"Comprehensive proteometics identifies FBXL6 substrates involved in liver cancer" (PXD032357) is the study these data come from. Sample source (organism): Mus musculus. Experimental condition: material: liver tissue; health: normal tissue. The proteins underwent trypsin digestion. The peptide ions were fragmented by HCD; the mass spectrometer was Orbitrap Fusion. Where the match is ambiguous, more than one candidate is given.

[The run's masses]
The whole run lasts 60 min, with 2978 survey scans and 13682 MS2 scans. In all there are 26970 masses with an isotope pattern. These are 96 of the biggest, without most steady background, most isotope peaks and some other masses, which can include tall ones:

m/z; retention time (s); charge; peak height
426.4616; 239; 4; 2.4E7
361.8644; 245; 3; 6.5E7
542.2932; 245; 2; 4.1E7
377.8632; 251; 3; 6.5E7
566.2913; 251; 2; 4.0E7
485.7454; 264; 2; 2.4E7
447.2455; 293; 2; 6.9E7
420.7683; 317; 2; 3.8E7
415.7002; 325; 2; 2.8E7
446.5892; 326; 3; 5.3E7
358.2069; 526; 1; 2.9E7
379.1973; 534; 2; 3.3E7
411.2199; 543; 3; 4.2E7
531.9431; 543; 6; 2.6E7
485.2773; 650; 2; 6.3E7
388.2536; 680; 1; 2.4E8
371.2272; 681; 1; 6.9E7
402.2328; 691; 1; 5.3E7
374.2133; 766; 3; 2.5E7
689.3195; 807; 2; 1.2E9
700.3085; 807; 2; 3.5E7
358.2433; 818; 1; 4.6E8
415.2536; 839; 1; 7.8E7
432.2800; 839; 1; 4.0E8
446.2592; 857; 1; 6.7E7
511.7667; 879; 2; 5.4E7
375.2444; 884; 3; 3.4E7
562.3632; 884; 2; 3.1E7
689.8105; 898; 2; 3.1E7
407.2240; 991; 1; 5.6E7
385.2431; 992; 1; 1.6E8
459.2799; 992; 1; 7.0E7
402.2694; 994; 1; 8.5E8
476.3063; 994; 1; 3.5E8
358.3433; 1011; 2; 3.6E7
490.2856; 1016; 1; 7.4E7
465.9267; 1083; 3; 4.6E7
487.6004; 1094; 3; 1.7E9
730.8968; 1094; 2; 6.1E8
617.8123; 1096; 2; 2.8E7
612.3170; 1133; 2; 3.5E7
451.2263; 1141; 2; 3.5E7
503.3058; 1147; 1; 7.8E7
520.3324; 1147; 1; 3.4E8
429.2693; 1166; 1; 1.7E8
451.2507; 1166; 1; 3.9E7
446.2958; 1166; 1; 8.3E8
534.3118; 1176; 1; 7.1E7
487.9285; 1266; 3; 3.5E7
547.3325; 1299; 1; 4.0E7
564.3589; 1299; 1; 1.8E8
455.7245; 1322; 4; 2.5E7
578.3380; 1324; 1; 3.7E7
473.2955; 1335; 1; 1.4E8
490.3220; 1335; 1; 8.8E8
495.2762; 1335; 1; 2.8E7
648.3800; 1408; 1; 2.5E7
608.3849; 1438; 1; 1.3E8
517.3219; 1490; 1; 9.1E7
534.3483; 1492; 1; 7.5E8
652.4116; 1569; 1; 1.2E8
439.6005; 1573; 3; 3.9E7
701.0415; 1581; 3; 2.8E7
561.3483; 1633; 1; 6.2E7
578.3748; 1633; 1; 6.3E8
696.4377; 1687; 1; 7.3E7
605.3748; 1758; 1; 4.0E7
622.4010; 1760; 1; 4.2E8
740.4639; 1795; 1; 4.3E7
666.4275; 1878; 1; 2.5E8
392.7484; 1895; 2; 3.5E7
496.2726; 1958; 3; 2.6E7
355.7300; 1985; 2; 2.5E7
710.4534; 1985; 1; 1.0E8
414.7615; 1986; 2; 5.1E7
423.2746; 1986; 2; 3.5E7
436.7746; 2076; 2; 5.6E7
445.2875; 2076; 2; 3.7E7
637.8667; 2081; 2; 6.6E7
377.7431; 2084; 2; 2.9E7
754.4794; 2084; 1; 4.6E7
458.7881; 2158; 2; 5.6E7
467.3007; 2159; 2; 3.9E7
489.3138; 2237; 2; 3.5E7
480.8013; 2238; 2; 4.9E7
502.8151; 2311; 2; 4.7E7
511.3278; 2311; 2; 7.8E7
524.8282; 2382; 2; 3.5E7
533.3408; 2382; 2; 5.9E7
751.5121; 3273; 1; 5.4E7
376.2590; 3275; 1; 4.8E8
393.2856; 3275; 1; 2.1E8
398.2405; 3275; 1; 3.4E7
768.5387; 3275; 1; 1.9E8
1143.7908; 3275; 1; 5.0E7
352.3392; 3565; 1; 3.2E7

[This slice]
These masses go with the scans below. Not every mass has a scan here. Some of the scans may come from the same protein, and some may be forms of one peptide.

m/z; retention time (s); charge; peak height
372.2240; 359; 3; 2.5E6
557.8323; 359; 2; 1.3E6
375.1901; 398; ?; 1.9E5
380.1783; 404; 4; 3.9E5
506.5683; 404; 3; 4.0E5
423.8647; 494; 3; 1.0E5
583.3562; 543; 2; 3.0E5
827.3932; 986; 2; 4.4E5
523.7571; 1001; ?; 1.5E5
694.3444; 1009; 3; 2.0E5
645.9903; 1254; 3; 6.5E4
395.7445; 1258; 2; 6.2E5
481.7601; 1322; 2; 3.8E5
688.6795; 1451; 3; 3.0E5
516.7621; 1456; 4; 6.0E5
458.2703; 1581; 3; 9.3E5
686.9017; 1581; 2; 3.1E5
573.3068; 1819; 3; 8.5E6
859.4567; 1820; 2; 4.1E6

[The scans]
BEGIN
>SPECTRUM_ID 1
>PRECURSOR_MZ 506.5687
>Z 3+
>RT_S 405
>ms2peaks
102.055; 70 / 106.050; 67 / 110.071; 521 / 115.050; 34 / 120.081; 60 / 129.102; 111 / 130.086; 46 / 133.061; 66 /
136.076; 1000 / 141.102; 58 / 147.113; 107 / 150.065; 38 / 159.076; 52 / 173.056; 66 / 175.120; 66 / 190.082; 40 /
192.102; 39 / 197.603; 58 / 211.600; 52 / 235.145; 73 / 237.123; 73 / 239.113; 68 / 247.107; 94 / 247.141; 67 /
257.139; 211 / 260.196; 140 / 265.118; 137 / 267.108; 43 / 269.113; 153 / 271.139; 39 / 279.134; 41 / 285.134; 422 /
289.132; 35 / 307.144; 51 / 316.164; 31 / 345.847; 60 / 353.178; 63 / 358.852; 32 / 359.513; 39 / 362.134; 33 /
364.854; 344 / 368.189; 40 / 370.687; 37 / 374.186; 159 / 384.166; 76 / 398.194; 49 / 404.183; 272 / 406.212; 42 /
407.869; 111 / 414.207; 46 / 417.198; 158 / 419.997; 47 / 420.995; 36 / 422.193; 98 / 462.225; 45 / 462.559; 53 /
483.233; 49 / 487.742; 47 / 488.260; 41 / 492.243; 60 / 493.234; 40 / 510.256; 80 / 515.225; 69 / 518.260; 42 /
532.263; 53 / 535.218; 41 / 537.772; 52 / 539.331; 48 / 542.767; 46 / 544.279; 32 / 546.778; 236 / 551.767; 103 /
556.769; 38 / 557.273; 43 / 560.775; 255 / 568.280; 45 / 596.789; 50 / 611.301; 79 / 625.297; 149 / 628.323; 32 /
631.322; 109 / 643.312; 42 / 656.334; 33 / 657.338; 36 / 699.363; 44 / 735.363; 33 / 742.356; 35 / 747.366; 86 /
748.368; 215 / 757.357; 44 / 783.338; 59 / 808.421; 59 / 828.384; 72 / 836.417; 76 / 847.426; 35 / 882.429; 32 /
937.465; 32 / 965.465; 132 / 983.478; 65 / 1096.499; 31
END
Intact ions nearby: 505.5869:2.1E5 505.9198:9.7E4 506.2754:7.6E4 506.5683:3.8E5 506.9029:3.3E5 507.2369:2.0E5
Putative peptide: HFHAK(gg)FTHEYS
Probability: 99%
From: Alanine aminotransferase 1 (Gpt, Q8QZR5)
Assignments:
ion	m/z
y1 +S	106.050
y2 +Y	269.113
y4 +HE	535.218
y6 +FT	783.338
y8 +AK(gg)	1096.499
b2 +HF	285.134
b3 +H	422.193
b3++	211.600
b4 +A	493.234
b5 +K(gg)	735.363
b5++	368.189
b6 +F	882.429
b7 +T	983.478
b7++	492.243
b8++ +H	560.775
b9++ +E	625.297
b3-H2O	404.183
b7-H2O	965.465
b7-H2O++	483.233
b8-H2O++	551.767
a2	257.139
int. TH	239.113
int. HE	267.108
int. FTHE	515.225
int. K(gg)FTH	628.323
imm(E)	102.055
imm(H)	110.071
imm(F)	120.081
imm(Y)	136.076

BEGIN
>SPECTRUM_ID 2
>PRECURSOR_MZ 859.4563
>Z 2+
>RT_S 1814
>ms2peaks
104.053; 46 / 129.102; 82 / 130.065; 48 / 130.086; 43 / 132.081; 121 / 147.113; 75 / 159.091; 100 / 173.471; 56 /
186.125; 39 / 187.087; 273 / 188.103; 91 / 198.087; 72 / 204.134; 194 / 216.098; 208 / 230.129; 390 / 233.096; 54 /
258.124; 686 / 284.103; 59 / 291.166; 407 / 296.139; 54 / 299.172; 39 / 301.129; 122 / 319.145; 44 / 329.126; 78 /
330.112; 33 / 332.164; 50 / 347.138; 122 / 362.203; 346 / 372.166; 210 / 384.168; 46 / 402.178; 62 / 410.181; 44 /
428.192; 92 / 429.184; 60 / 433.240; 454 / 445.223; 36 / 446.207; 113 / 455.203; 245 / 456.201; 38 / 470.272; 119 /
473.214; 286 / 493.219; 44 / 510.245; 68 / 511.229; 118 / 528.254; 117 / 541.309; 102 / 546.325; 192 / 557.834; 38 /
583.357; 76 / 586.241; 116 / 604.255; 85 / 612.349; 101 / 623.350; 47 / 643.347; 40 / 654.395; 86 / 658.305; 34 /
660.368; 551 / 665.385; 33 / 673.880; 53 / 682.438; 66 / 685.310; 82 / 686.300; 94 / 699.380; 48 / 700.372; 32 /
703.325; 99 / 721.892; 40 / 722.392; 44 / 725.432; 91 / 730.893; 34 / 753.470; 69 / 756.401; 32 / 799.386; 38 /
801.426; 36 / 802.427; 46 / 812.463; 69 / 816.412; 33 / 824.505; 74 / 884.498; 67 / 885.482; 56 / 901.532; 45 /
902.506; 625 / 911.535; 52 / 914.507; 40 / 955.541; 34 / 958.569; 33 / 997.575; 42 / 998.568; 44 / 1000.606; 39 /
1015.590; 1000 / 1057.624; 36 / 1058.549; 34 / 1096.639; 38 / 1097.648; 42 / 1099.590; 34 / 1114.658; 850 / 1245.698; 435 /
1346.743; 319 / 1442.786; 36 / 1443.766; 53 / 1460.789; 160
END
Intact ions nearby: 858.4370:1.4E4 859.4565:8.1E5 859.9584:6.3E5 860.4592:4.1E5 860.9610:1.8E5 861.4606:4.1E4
Putative peptide: AWNTMVLK(gg)NIAASGK
Probability: 99%
From: Glycogen phosphorylase, liver form (Pygl, Q9ET01)
Assignments:
ion	m/z
y1 +K	147.113
y2 +G	204.134
y3 +S	291.166
y4 +A	362.203
y5 +A	433.240
y6 +I	546.325
y7 +N	660.368
y8 +K(gg)	902.506
y9 +L	1015.590
y10 +V	1114.658
y10++	557.834
y11 +M	1245.698
y11++	623.350
y12 +T	1346.743
y12++	673.880
y13 +N	1460.789
y13++	730.893
b2 +AW	258.124
b3 +N	372.166
b4 +T	473.214
b5 +M	604.255
b6 +V	703.325
b7 +L	816.412
b8 +K(gg)	1058.549
y1-H2O	129.102
y1-NH3	130.086
y2-H2O	186.125
y8-H2O	884.498
y8-NH3	885.482
y9-H2O	997.575
y9-NH3	998.568
y10-H2O	1096.639
y13-H2O	1442.786
y13-NH3	1443.766
y13-H2O++	721.892
b4-H2O	455.203
b5-H2O	586.241
b6-H2O	685.310
b6-NH3	686.300
b7-NH3	799.386
a2	230.129
a4	445.223
int. NT-CO	188.103
int. NT-H2O	198.087
int. NT	216.098
int. TM	233.096
int. NIA	299.172
int. WN	301.129
int. NTM-H2O	329.126
int. TMV	332.164
int. NTM	347.138
int. WNT-H2O	384.168
int. WNT	402.178
int. NTMV	446.207
int. LK(gg)N	470.272
int. K(gg)NIA	541.309
int. LK(gg)NI	583.357
imm(M)	104.053
imm(W)	159.091
y13-H2O++ M+1	722.392
y10-H2O M+1	1097.648

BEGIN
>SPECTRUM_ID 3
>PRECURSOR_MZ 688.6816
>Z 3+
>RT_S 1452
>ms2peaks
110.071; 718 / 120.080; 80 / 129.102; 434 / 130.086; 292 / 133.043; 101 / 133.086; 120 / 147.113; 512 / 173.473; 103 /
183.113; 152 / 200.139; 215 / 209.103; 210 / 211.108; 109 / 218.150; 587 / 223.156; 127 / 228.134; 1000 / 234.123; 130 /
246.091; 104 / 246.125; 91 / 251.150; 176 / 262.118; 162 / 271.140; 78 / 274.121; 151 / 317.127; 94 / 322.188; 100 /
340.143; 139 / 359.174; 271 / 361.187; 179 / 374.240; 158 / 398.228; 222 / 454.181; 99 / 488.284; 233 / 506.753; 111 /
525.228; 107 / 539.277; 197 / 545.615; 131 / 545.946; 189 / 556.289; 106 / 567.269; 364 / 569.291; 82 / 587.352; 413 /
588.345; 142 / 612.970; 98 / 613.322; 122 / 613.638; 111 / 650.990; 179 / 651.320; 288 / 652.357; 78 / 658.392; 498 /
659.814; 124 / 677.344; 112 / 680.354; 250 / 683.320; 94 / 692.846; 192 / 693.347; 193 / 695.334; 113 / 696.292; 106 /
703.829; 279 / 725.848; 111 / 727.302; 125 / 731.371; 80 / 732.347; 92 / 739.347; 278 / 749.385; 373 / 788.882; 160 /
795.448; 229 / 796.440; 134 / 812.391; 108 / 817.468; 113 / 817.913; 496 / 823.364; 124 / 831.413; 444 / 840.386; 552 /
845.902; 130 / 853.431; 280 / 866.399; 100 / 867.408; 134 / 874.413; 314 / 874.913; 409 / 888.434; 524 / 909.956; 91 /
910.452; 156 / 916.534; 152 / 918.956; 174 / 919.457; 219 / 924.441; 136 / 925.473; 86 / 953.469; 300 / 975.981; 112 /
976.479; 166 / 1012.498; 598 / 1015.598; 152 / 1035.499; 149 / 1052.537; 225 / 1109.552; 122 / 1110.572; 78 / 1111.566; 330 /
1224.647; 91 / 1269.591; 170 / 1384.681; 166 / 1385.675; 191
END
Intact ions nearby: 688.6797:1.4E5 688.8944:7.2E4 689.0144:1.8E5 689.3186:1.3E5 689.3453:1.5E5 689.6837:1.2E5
Putative peptide: INMAHLC(cam)IVGC(cam)HAVNGVAK
Probability: 99%
From: Glycogen phosphorylase, liver form (Pygl, Q9ET01)
Assignments:
ion	m/z
y1 +K	147.113
y2 +A	218.150
y4 +GV	374.240
y5 +N	488.284
y6 +V	587.352
y7 +A	658.392
y8 +H	795.448
y8++	398.228
y10 +GC(cam)	1012.498
y10++	506.753
y11 +V	1111.566
y11++	556.289
y12 +I	1224.647
y13 +C(cam)	1384.681
y13++	692.846
y14++ +L	749.385
y15++ +H	817.913
y16++ +A	853.431
y16+++	569.291
y17++ +M	918.956
y17+++	612.970
y18++ +N	975.981
y18+++	650.990
b2 +IN	228.134
b3 +M	359.174
b5 +AH	567.269
b6 +L	680.354
b7 +C(cam)	840.386
b8 +I	953.469
b9 +V	1052.537
b10 +G	1109.552
b11 +C(cam)	1269.591
b12++ +H	703.829
b13++ +A	739.347
b14++ +V	788.882
b15++ +N	845.902
b16++ +G	874.413
y1-H2O	129.102
y1-NH3	130.086
b2-NH3	211.108
b7-NH3	823.364
a2	200.139
a5	539.277
a6	652.357
a7	812.391
a8	925.473
int. AH	209.103
int. HL-CO	223.156
int. NM	246.091
int. LC(cam)-CO	246.125
int. HL	251.150
int. VNG	271.140
int. LC(cam)	274.121
int. NMA	317.127
int. AHL	322.188
int. MAH	340.143
imm(H)	110.071
imm(C(cam))	133.043
y18+++ M+1	651.320
y13++ M+1	693.347
b16++ M+1	874.913
y17++ M+1	919.457
y18++ M+1	976.479
y13 M+1	1385.675

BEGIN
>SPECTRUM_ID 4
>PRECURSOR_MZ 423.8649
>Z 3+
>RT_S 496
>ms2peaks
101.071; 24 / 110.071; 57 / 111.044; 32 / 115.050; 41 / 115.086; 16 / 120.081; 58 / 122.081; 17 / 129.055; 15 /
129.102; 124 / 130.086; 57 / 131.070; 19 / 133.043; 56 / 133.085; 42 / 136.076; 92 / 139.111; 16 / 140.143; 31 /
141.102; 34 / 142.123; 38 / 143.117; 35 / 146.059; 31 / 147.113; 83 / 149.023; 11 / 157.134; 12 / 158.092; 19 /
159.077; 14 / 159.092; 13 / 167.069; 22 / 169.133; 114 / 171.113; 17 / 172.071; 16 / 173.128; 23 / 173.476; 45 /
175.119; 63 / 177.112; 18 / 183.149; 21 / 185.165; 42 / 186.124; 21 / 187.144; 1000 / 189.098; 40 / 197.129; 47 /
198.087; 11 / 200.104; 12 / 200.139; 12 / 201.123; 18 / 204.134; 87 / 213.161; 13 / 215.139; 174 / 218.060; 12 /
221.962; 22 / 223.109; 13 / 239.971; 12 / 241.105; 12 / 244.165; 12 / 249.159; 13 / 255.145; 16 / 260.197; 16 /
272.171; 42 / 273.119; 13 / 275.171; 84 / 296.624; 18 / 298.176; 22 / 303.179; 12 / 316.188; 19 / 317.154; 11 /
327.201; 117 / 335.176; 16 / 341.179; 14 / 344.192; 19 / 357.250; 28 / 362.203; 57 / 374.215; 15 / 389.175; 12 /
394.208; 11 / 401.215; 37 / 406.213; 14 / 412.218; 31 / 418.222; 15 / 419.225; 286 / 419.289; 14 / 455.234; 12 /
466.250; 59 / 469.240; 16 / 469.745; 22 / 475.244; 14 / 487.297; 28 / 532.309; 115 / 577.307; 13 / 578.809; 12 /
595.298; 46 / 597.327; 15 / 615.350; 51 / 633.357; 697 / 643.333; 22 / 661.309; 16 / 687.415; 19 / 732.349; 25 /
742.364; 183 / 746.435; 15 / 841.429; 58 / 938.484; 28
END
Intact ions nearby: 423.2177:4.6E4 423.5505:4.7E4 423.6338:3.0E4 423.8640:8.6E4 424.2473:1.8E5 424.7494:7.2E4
Putative peptide: GGGC(cam)PVFEGHPR
Probability: 90%
From: Glutathione S-transferase theta-1 (Gstt1, Q64471)
Assignments:
ion	m/z
y1 +R	175.119
y2 +P	272.171
y4 +GH	466.250
y5 +E	595.298
y6 +F	742.364
y7 +V	841.429
y8 +P	938.484
y8++	469.745
b2 +GG	115.050
b3 +G	172.071
y1-NH3	158.092
y2-NH3	255.145
y7-H2O++	412.218
imm(H)	110.071
imm(F)	120.081
imm(C(cam))	133.043

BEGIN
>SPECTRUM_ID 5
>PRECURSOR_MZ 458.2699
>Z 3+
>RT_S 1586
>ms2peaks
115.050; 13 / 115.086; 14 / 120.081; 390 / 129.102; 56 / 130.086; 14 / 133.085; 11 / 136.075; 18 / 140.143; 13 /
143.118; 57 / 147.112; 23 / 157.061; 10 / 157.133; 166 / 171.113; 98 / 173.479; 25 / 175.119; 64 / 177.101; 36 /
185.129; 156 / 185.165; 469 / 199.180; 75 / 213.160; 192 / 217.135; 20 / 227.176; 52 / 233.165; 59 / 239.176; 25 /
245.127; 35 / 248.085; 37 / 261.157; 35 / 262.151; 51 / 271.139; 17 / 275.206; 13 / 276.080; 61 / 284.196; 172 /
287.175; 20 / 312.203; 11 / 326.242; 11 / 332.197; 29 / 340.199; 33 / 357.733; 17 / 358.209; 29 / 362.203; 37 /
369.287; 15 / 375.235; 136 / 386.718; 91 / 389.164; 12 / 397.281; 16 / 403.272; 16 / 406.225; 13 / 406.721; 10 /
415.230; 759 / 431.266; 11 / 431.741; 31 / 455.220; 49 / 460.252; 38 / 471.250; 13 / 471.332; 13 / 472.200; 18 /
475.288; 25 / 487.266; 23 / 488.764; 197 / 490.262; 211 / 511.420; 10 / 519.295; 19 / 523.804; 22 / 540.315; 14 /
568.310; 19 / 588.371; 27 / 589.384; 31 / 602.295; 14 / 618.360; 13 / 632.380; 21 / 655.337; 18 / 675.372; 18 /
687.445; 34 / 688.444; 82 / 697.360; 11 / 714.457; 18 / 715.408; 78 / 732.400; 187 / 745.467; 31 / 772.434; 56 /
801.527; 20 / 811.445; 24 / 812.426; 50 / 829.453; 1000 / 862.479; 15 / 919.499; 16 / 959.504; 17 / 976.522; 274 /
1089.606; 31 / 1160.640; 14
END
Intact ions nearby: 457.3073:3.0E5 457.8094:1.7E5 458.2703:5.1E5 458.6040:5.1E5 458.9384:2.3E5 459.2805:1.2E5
Putative peptide: IVALFPK(gg)DISR
Probability: 99%
From: Glycogen phosphorylase, liver form (Pygl, Q9ET01)
Assignments:
ion	m/z
y1 +R	175.119
y2 +S	262.151
y3 +I	375.235
y4 +D	490.262
y5 +K(gg)	732.400
y6 +P	829.453
y6++	415.230
y7 +F	976.522
y7++	488.764
y8 +L	1089.606
y9 +A	1160.640
b2 +IV	213.160
b3 +A	284.196
b4 +L	397.281
y2-NH3	245.127
y3-NH3	358.209
y6-H2O	811.445
y6-NH3	812.426
y6-H2O++	406.225
a2	185.165
a4	369.287
int. VA-CO	143.118
int. AL-CO	157.133
int. VA	171.113
int. AL	185.129
int. PK(gg)-CO	312.203
int. ALF	332.197
int. PK(gg)	340.199
int. VALF	431.266
int. FPK(gg)	487.266
int. PK(gg)DI	568.310
int. FPK(gg)D	602.295
int. PK(gg)DIS	655.337
imm(F)	120.081

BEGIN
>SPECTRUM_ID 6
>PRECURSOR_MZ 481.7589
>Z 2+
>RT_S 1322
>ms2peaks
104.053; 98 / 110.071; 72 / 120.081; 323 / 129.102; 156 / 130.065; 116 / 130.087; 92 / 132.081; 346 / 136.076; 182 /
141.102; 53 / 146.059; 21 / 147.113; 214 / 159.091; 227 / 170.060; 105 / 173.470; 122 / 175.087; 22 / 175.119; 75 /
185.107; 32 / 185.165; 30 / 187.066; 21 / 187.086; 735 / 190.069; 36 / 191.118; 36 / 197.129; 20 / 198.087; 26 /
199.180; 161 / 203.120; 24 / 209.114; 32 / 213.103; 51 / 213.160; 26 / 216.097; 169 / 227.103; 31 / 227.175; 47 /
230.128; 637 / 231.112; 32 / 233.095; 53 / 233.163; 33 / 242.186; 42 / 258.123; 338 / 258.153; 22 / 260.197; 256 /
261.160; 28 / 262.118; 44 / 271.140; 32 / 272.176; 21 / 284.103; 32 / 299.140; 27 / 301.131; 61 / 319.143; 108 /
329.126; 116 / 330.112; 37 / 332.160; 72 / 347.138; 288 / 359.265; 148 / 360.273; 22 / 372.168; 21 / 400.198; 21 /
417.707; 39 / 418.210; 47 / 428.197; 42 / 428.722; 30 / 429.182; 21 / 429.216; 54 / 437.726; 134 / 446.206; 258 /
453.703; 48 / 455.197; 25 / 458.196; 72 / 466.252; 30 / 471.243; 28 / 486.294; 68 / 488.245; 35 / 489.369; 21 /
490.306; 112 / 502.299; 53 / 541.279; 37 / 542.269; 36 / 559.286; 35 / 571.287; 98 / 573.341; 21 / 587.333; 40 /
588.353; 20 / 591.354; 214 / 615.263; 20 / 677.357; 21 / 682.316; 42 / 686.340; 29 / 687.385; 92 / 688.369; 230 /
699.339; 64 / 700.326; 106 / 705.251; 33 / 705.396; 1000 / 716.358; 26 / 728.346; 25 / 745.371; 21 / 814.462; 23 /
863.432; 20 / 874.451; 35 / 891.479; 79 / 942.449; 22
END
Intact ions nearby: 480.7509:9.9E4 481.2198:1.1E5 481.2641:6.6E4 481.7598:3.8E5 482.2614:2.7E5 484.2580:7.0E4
Relative to scan 2, the neutral mass is about 755.39 Da lighter. The peaks in common include that scan's b2, b3 and y1. Shifted by that mass: that scan's y9 to 260.197 (y2 here), y10 to 359.265 (y3 here), y11 to 490.306 (y4 here), y12 to 591.354 (y5 here), y13 to 705.396 (y6 here).
Putative peptide: AWNTMVLK
Probability: 99%
From: Glycogen phosphorylase, liver form (Pygl, Q9ET01)
Assignments:
ion	m/z
y1 +K	147.113
y2 +L	260.197
y3 +V	359.265
y4 +M	490.306
y5 +T	591.354
y6 +N	705.396
y7 +W	891.479
b2 +AW	258.123
b3 +N	372.168
y1-H2O	129.102
y1-NH3	130.087
y2-H2O	242.186
y5-H2O	573.341
y6-H2O	687.385
y6-NH3	688.369
y7-NH3	874.451
y7-NH3++	437.726
a2	230.128
int. VL-CO	185.165
int. NT-H2O	198.087
int. VL	213.160
int. NT	216.097
int. TM	233.095
int. WN	301.131
int. NTM-H2O	329.126
int. NTM	347.138
int. NTMV	446.206
imm(M)	104.053
imm(W)	159.091

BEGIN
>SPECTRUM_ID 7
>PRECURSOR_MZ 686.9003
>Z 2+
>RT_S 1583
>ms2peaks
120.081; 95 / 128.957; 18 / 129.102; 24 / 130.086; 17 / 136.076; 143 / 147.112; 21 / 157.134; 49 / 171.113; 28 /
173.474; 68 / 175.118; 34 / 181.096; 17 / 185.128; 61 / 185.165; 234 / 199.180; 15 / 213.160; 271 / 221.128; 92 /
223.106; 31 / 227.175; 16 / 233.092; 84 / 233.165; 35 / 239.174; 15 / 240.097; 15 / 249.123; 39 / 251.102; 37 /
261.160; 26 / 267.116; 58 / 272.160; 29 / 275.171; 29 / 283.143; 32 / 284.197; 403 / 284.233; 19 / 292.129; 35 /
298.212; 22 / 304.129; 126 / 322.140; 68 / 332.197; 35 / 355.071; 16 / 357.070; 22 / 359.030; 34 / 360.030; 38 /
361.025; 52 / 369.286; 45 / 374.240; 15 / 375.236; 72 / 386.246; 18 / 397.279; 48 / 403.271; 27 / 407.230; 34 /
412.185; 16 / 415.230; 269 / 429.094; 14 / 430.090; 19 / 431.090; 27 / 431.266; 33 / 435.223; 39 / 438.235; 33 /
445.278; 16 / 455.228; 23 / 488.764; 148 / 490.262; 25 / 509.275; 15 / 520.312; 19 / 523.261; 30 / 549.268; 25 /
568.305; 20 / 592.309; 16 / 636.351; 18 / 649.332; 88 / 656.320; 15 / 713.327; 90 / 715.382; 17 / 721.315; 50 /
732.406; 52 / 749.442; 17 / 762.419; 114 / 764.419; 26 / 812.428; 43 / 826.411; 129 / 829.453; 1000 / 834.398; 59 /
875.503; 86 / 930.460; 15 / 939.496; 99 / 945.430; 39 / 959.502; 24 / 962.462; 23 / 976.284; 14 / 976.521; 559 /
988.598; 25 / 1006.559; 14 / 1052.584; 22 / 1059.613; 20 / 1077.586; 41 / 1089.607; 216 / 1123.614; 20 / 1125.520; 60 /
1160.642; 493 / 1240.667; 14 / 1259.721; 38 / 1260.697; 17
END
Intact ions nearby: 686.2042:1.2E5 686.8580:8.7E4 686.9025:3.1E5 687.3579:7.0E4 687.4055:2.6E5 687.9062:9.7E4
The same neutral mass as scan 5, in a different charge state and at about the same time. The peaks in common include scan 5's y4, y5, y6, y6++, y7, y7++, y8 and y9.
Putative peptide: IVALFPK(gg)DISR
Probability: 99%
From: Glycogen phosphorylase, liver form (Pygl, Q9ET01)
Assignments:
ion	m/z
y1 +R	175.118
y3 +IS	375.236
y4 +D	490.262
y5 +K(gg)	732.406
y6 +P	829.453
y6++	415.230
y7 +F	976.521
y7++	488.764
y8 +L	1089.607
y9 +A	1160.642
y10 +V	1259.721
b2 +IV	213.160
b3 +A	284.197
b4 +L	397.279
y6-NH3	812.428
y7-NH3	959.502
a2	185.165
a4	369.286
int. AL-CO	157.134
int. VA	171.113
int. AL	185.128
int. LF-CO	233.165
int. LF	261.160
int. ALF	332.197
int. VALF	431.266
int. PK(gg)D	455.228
int. PK(gg)DI	568.305
imm(F)	120.081
Likely interfering peptide: YSALIIGM(ox)AYGAK/2 at m/z 687.36, with y1 147.112, b2 251.102, y3 275.171, b3 322.140, b4 435.223, y4 438.235, y5 509.275, y7 713.327, y8 826.411, y9 939.496, y10 1052.584, y11 1123.614

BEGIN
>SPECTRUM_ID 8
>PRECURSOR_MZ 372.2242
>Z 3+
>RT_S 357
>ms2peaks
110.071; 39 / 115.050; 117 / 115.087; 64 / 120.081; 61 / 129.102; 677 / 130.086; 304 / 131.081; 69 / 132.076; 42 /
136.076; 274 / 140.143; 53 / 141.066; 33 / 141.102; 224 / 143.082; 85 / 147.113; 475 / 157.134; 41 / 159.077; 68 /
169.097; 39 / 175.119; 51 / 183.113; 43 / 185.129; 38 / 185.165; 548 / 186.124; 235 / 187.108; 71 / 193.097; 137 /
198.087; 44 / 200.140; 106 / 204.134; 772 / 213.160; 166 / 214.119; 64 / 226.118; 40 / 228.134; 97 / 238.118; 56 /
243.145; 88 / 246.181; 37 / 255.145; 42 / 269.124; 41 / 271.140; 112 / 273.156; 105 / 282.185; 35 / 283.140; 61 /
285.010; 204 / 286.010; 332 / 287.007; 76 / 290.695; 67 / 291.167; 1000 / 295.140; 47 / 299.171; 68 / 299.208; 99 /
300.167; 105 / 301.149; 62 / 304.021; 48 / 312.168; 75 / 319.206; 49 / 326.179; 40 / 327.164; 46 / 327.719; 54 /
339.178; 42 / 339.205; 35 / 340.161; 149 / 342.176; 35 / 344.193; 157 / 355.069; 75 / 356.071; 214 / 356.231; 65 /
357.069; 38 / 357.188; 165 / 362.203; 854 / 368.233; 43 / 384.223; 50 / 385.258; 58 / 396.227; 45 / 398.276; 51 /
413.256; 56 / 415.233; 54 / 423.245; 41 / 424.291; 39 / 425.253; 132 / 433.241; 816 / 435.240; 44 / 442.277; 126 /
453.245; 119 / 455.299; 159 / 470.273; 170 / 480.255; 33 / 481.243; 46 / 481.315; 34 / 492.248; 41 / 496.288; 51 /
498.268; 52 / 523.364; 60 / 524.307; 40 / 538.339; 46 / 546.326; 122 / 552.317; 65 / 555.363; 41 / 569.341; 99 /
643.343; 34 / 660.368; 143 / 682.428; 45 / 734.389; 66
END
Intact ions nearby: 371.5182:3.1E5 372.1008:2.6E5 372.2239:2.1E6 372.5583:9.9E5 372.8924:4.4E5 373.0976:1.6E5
Relative to scan 2, the neutral mass is about 603.25 Da lighter. Shared peaks include that scan's y1, y2, y3, y4, y5, y6 and y7. Shifted by that mass: scan 2's b7 to 213.160 (b2 here), b8 to 455.299 (b3 here).
Putative peptide: VLK(gg)NIAASGK
Probability: 99%
From: Glycogen phosphorylase, liver form (Pygl, Q9ET01)
Assignments:
ion	m/z
y1 +K	147.113
y2 +G	204.134
y3 +S	291.167
y4 +A	362.203
y5 +A	433.241
y6 +I	546.326
y7 +N	660.368
y9+++ +LK(gg)	339.205
b2 +VL	213.160
b3 +K(gg)	455.299
b4 +N	569.341
b5 +I	682.428
y1-H2O	129.102
y1-NH3	130.086
y2-H2O	186.124
y2-NH3	187.108
y3-H2O	273.156
y4-H2O	344.193
y5-H2O	415.233
y7-NH3	643.343
b4-NH3	552.317
b6-H2O++	368.233
a2	185.165
int. AA-CO	115.087
int. AS-CO	131.081
int. AS-H2O	141.066
int. AA	143.082
int. IA-CO	157.134
int. AS	159.077
int. IA	185.129
int. NI-CO	200.140
int. NI	228.134
int. NIA	299.171
int. LK(gg)	356.231
int. K(gg)N	357.188
int. LK(gg)N	470.273

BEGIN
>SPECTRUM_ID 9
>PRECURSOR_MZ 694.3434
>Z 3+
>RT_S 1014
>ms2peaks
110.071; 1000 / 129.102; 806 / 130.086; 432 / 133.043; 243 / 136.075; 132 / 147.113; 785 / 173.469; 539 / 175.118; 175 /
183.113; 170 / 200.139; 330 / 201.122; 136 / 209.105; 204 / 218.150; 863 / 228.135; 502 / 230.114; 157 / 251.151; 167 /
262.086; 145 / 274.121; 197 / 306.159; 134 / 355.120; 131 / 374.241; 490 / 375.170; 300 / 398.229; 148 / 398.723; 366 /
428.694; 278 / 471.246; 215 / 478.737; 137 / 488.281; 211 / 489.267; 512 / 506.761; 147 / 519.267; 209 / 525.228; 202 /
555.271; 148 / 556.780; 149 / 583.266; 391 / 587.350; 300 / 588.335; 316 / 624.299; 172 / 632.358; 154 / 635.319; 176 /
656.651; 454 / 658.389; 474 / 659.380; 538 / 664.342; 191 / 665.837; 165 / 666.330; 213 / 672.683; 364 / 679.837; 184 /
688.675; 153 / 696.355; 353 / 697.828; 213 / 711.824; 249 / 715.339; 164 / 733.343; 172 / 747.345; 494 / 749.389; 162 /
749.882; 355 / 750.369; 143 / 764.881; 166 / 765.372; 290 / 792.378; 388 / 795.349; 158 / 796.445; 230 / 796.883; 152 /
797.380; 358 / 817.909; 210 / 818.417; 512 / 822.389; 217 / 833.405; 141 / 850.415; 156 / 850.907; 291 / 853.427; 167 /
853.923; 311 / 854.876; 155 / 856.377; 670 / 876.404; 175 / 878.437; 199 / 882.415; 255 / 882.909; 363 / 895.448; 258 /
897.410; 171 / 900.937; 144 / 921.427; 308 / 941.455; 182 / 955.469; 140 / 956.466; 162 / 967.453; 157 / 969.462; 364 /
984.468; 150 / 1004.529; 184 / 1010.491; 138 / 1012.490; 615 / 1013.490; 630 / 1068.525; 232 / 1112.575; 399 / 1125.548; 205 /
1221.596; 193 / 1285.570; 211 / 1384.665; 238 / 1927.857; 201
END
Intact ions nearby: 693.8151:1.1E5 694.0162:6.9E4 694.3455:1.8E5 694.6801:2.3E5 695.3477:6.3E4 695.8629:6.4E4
Relative to scan 3, this peptide measures about 16.99 Da heavier. Recurring here: that scan's b2, y1, y2 and y4. Shifted by that mass, divided by the ion's charge: scan 3's b16++ to 882.909, y18++ to 984.468, y18+++ to 656.651.
Putative peptide: INM(ox)AHLC(cam)IVGC(cam)HAVN(deam)GVAK
Probability: 98%
From: Glycogen phosphorylase, liver form (Pygl, Q9ET01)
Assignments:
ion	m/z
y1 +K	147.113
y2 +A	218.150
y4 +GV	374.241
y5 +N(deam)	489.267
y6 +V	588.335
y7 +A	659.380
y8 +H	796.445
y8++	398.723
y9 +C(cam)	956.466
y9++	478.737
y10 +G	1013.490
y11++ +V	556.780
y14++ +LC(cam)I	749.882
y15++ +H	818.417
y16++ +A	853.923
y18++ +NM(ox)	984.468
y18+++	656.651
b2 +IN	228.135
b3 +M(ox)	375.170
b5 +AH	583.266
b6 +L	696.355
b7 +C(cam)	856.377
b7++	428.694
b8 +I	969.462
b9 +V	1068.525
b10 +G	1125.548
b11 +C(cam)	1285.570
b12++ +H	711.824
b13++ +A	747.345
b14++ +V	796.883
b16++ +N(deam)G	882.909
y1-H2O	129.102
y1-NH3	130.086
y2-NH3	201.122
b5-CH4SO	519.267
b7-CH4SO	792.378
b11-CH4SO	1221.596
a2	200.139
a5	555.271
p-NH3+++	688.675
int. AH	209.105
int. HL	251.151
int. NM(ox)	262.086
int. LC(cam)	274.121
int. GC(cam)H	355.120
imm(H)	110.071
imm(C(cam))	133.043

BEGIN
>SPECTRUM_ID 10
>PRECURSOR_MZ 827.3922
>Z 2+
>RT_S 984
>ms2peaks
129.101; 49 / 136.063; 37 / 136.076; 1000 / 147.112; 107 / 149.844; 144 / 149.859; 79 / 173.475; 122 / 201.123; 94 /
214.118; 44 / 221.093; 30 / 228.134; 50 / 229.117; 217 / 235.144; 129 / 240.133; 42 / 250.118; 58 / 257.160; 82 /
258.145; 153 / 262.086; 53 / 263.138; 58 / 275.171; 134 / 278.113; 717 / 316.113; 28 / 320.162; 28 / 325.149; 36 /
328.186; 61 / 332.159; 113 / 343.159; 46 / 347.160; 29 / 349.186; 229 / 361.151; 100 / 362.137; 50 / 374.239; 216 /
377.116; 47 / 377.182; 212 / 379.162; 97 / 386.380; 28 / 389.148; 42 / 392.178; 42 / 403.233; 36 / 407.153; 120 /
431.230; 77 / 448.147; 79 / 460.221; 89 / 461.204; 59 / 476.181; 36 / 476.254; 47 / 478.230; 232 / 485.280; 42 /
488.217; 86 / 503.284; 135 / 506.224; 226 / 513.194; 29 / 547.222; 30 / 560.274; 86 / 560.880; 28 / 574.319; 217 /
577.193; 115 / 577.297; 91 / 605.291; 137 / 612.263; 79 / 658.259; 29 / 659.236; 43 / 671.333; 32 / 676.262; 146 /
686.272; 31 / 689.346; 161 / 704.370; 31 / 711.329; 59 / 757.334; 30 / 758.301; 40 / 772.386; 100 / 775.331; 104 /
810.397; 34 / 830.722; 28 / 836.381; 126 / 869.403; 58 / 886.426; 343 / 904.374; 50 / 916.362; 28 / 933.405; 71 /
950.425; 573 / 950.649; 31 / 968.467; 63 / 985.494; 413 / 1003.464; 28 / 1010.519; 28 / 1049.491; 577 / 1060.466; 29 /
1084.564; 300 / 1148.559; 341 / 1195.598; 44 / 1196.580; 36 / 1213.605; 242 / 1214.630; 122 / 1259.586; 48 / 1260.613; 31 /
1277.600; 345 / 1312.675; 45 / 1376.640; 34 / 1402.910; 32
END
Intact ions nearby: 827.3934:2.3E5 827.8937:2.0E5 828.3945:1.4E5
Putative peptide: GGYVEVVNM(ox)DAEVQK
Probability: 99%
From: Alanine aminotransferase 1 (Gpt, Q8QZR5)
Assignments:
ion	m/z
y1 +K	147.112
y2 +Q	275.171
y3 +V	374.239
y4 +E	503.284
y5 +A	574.319
y6 +D	689.346
y7 +M(ox)	836.381
y8 +N	950.425
y9 +V	1049.491
y10 +V	1148.559
y11 +E	1277.600
b3 +GGY	278.113
b4 +V	377.182
b5 +E	506.224
b6 +V	605.291
y1-H2O	129.101
y2-H2O	257.160
y2-NH3	258.145
y6-H2O	671.333
y7-CH4SO	772.386
y8-CH4SO	886.426
y8-NH3	933.405
y9-CH4SO	985.494
y10-CH4SO	1084.564
y11-CH4SO	1213.605
y11-H2O	1259.586
y12-CH4SO	1312.675
b5-H2O	488.217
a3	250.118
a4	349.186
a5	478.230
a6	577.297
int. VE-CO	201.123
int. VN	214.118
int. GY	221.093
int. VQ	228.134
int. VE	229.117
int. YV-CO	235.144
int. NM(ox)	262.086
int. YV	263.138
int. DAE	316.113
int. GYV	320.162
int. VEV	328.186
int. VNM(ox)	361.151
int. YVE	392.178
int. NM(ox)DA	448.147
int. VVNM(ox)	460.221
int. VNM(ox)D	476.181
imm(Y)	136.076

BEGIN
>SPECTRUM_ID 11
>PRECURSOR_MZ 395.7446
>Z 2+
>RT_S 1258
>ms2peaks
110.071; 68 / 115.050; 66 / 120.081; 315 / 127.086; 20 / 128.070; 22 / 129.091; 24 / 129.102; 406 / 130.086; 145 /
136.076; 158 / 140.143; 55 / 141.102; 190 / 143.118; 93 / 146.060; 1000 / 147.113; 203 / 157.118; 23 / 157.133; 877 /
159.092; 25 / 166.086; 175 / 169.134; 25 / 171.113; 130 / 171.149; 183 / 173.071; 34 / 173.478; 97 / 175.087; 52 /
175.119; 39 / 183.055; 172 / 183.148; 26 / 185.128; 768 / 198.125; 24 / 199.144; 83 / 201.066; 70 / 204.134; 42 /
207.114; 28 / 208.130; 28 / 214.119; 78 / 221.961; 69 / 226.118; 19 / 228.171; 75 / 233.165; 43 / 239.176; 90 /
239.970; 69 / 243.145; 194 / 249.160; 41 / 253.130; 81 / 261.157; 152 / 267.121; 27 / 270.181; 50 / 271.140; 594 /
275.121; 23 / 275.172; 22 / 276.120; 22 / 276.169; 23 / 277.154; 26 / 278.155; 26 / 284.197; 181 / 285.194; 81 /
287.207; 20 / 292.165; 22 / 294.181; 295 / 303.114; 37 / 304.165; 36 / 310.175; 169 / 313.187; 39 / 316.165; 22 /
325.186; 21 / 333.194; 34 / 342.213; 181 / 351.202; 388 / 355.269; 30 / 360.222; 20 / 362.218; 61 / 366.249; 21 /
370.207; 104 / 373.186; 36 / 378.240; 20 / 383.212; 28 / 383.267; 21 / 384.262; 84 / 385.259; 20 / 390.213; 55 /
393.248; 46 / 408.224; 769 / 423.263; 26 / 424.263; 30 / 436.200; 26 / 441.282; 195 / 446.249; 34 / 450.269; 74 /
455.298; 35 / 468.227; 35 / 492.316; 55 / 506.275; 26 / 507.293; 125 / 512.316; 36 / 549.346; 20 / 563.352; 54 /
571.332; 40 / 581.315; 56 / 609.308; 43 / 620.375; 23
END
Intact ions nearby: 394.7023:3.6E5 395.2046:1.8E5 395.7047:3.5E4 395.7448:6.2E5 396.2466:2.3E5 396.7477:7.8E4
Putative peptide: GLIVFNK
Probability: 30%
Lower-ranked matches: GILVFNK (confidence 30%); GIIVFNK (confidence 30%)
These differ only by I and L, which have the same mass.
From: Adhesion G protein-coupled receptor B1 (Adgrb1, Q3UHD1) (or a close relative)
Assignments under the best match:
ion	m/z
y1 +K	147.113
y2 +N	261.157
y3 +F	408.224
y4 +V	507.293
y5 +I	620.375
b2 +GL	171.113
b3 +I	284.197
b4 +V	383.267
y1-H2O	129.102
y1-NH3	130.086
y2-H2O	243.145
y3-H2O	390.213
a2	143.118
a4	355.269
imm(F)	120.081

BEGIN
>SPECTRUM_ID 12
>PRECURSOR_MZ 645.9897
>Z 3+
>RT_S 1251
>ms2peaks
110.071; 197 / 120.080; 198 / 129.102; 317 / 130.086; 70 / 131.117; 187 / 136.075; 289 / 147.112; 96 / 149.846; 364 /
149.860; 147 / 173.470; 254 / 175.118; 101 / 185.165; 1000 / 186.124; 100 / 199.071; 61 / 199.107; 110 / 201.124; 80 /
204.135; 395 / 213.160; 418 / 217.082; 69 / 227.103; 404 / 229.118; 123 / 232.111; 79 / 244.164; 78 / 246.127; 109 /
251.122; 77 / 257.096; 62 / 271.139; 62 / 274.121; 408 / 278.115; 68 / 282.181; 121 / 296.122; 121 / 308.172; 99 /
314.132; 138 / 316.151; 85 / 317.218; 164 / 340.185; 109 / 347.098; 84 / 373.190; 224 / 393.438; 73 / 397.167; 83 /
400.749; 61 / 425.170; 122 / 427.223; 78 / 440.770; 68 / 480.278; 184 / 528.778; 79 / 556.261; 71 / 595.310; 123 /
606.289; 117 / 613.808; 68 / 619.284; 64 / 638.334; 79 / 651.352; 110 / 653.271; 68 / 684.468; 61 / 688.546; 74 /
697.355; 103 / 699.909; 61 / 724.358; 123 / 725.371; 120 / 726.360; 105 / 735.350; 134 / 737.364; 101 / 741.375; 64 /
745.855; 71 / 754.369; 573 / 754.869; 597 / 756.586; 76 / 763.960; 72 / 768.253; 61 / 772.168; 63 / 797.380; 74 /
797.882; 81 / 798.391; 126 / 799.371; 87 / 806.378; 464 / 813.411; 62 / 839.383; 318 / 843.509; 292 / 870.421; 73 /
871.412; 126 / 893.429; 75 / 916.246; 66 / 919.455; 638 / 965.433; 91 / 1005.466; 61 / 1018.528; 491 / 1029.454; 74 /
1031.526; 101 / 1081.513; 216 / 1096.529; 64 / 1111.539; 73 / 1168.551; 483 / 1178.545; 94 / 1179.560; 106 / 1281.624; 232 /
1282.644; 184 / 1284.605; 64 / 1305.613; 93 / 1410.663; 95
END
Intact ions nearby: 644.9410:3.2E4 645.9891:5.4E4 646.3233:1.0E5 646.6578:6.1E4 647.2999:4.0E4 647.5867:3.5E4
Putative peptide: IVESPELSK(gg)DEDYLGK
Probability: 99%
From: SEC23-interacting protein (Sec23ip, G3X928)
Assignments:
ion	m/z
y1 +K	147.112
y2 +G	204.135
y3 +L	317.218
y4 +Y	480.278
y5 +D	595.310
y6 +E	724.358
y7 +D	839.383
y8 +K(gg)	1081.513
y9 +S	1168.551
y10 +L	1281.624
y11 +E	1410.663
y12++ +P	754.369
y13++ +S	797.882
b2 +IV	213.160
y1-H2O	129.102
y1-NH3	130.086
y2-H2O	186.124
y12-NH3++	745.855
a2	185.165
int. ESP-H2O	296.122
int. ESP	314.132
int. VES	316.151
int. PEL	340.185
imm(Y)	136.075
y12++ M+1	754.869
y13++ M+1	798.391

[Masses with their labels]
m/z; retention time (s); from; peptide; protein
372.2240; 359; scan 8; VLK(gg)NIAASGK; Pygl
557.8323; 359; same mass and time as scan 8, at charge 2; VLK(gg)NIAASGK; Pygl
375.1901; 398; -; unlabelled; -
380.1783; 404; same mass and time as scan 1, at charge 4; HFHAK(gg)FTHEYS; Gpt
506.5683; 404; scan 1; HFHAK(gg)FTHEYS; Gpt
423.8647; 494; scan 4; GGGC(cam)PVFEGHPR; Gstt1
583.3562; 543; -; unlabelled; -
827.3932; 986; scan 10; GGYVEVVNM(ox)DAEVQK; Gpt
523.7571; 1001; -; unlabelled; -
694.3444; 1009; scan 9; INM(ox)AHLC(cam)IVGC(cam)HAVN(deam)GVAK; Pygl
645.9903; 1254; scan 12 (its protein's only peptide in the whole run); IVESPELSK(gg)DEDYLGK; Sec23ip (rests on one peptide)
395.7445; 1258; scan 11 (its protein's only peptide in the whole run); GLIVFNK (I or L uncertain); Adgrb1 (or a close relative) (rests on one peptide)
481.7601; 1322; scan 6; AWNTMVLK; Pygl
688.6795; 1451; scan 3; INMAHLC(cam)IVGC(cam)HAVNGVAK; Pygl
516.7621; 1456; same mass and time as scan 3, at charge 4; INMAHLC(cam)IVGC(cam)HAVNGVAK; Pygl
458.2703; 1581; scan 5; IVALFPK(gg)DISR; Pygl
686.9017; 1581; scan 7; IVALFPK(gg)DISR; Pygl
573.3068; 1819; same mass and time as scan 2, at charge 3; AWNTMVLK(gg)NIAASGK; Pygl
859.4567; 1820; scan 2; AWNTMVLK(gg)NIAASGK; Pygl

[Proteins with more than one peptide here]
- Scans 1 and 10: 2 peptides of Alanine aminotransferase 1 (Gpt, Q8QZR5). These scans cover residues 324-338 and 486-496 of its 496 residues.
- Scans 2, 3, 5, 6, 7, 8 and 9: 5 peptides of Glycogen phosphorylase, liver form (Pygl, Q9ET01). These scans cover residues 415-425, 440-458 and 797-811 of its 850 residues.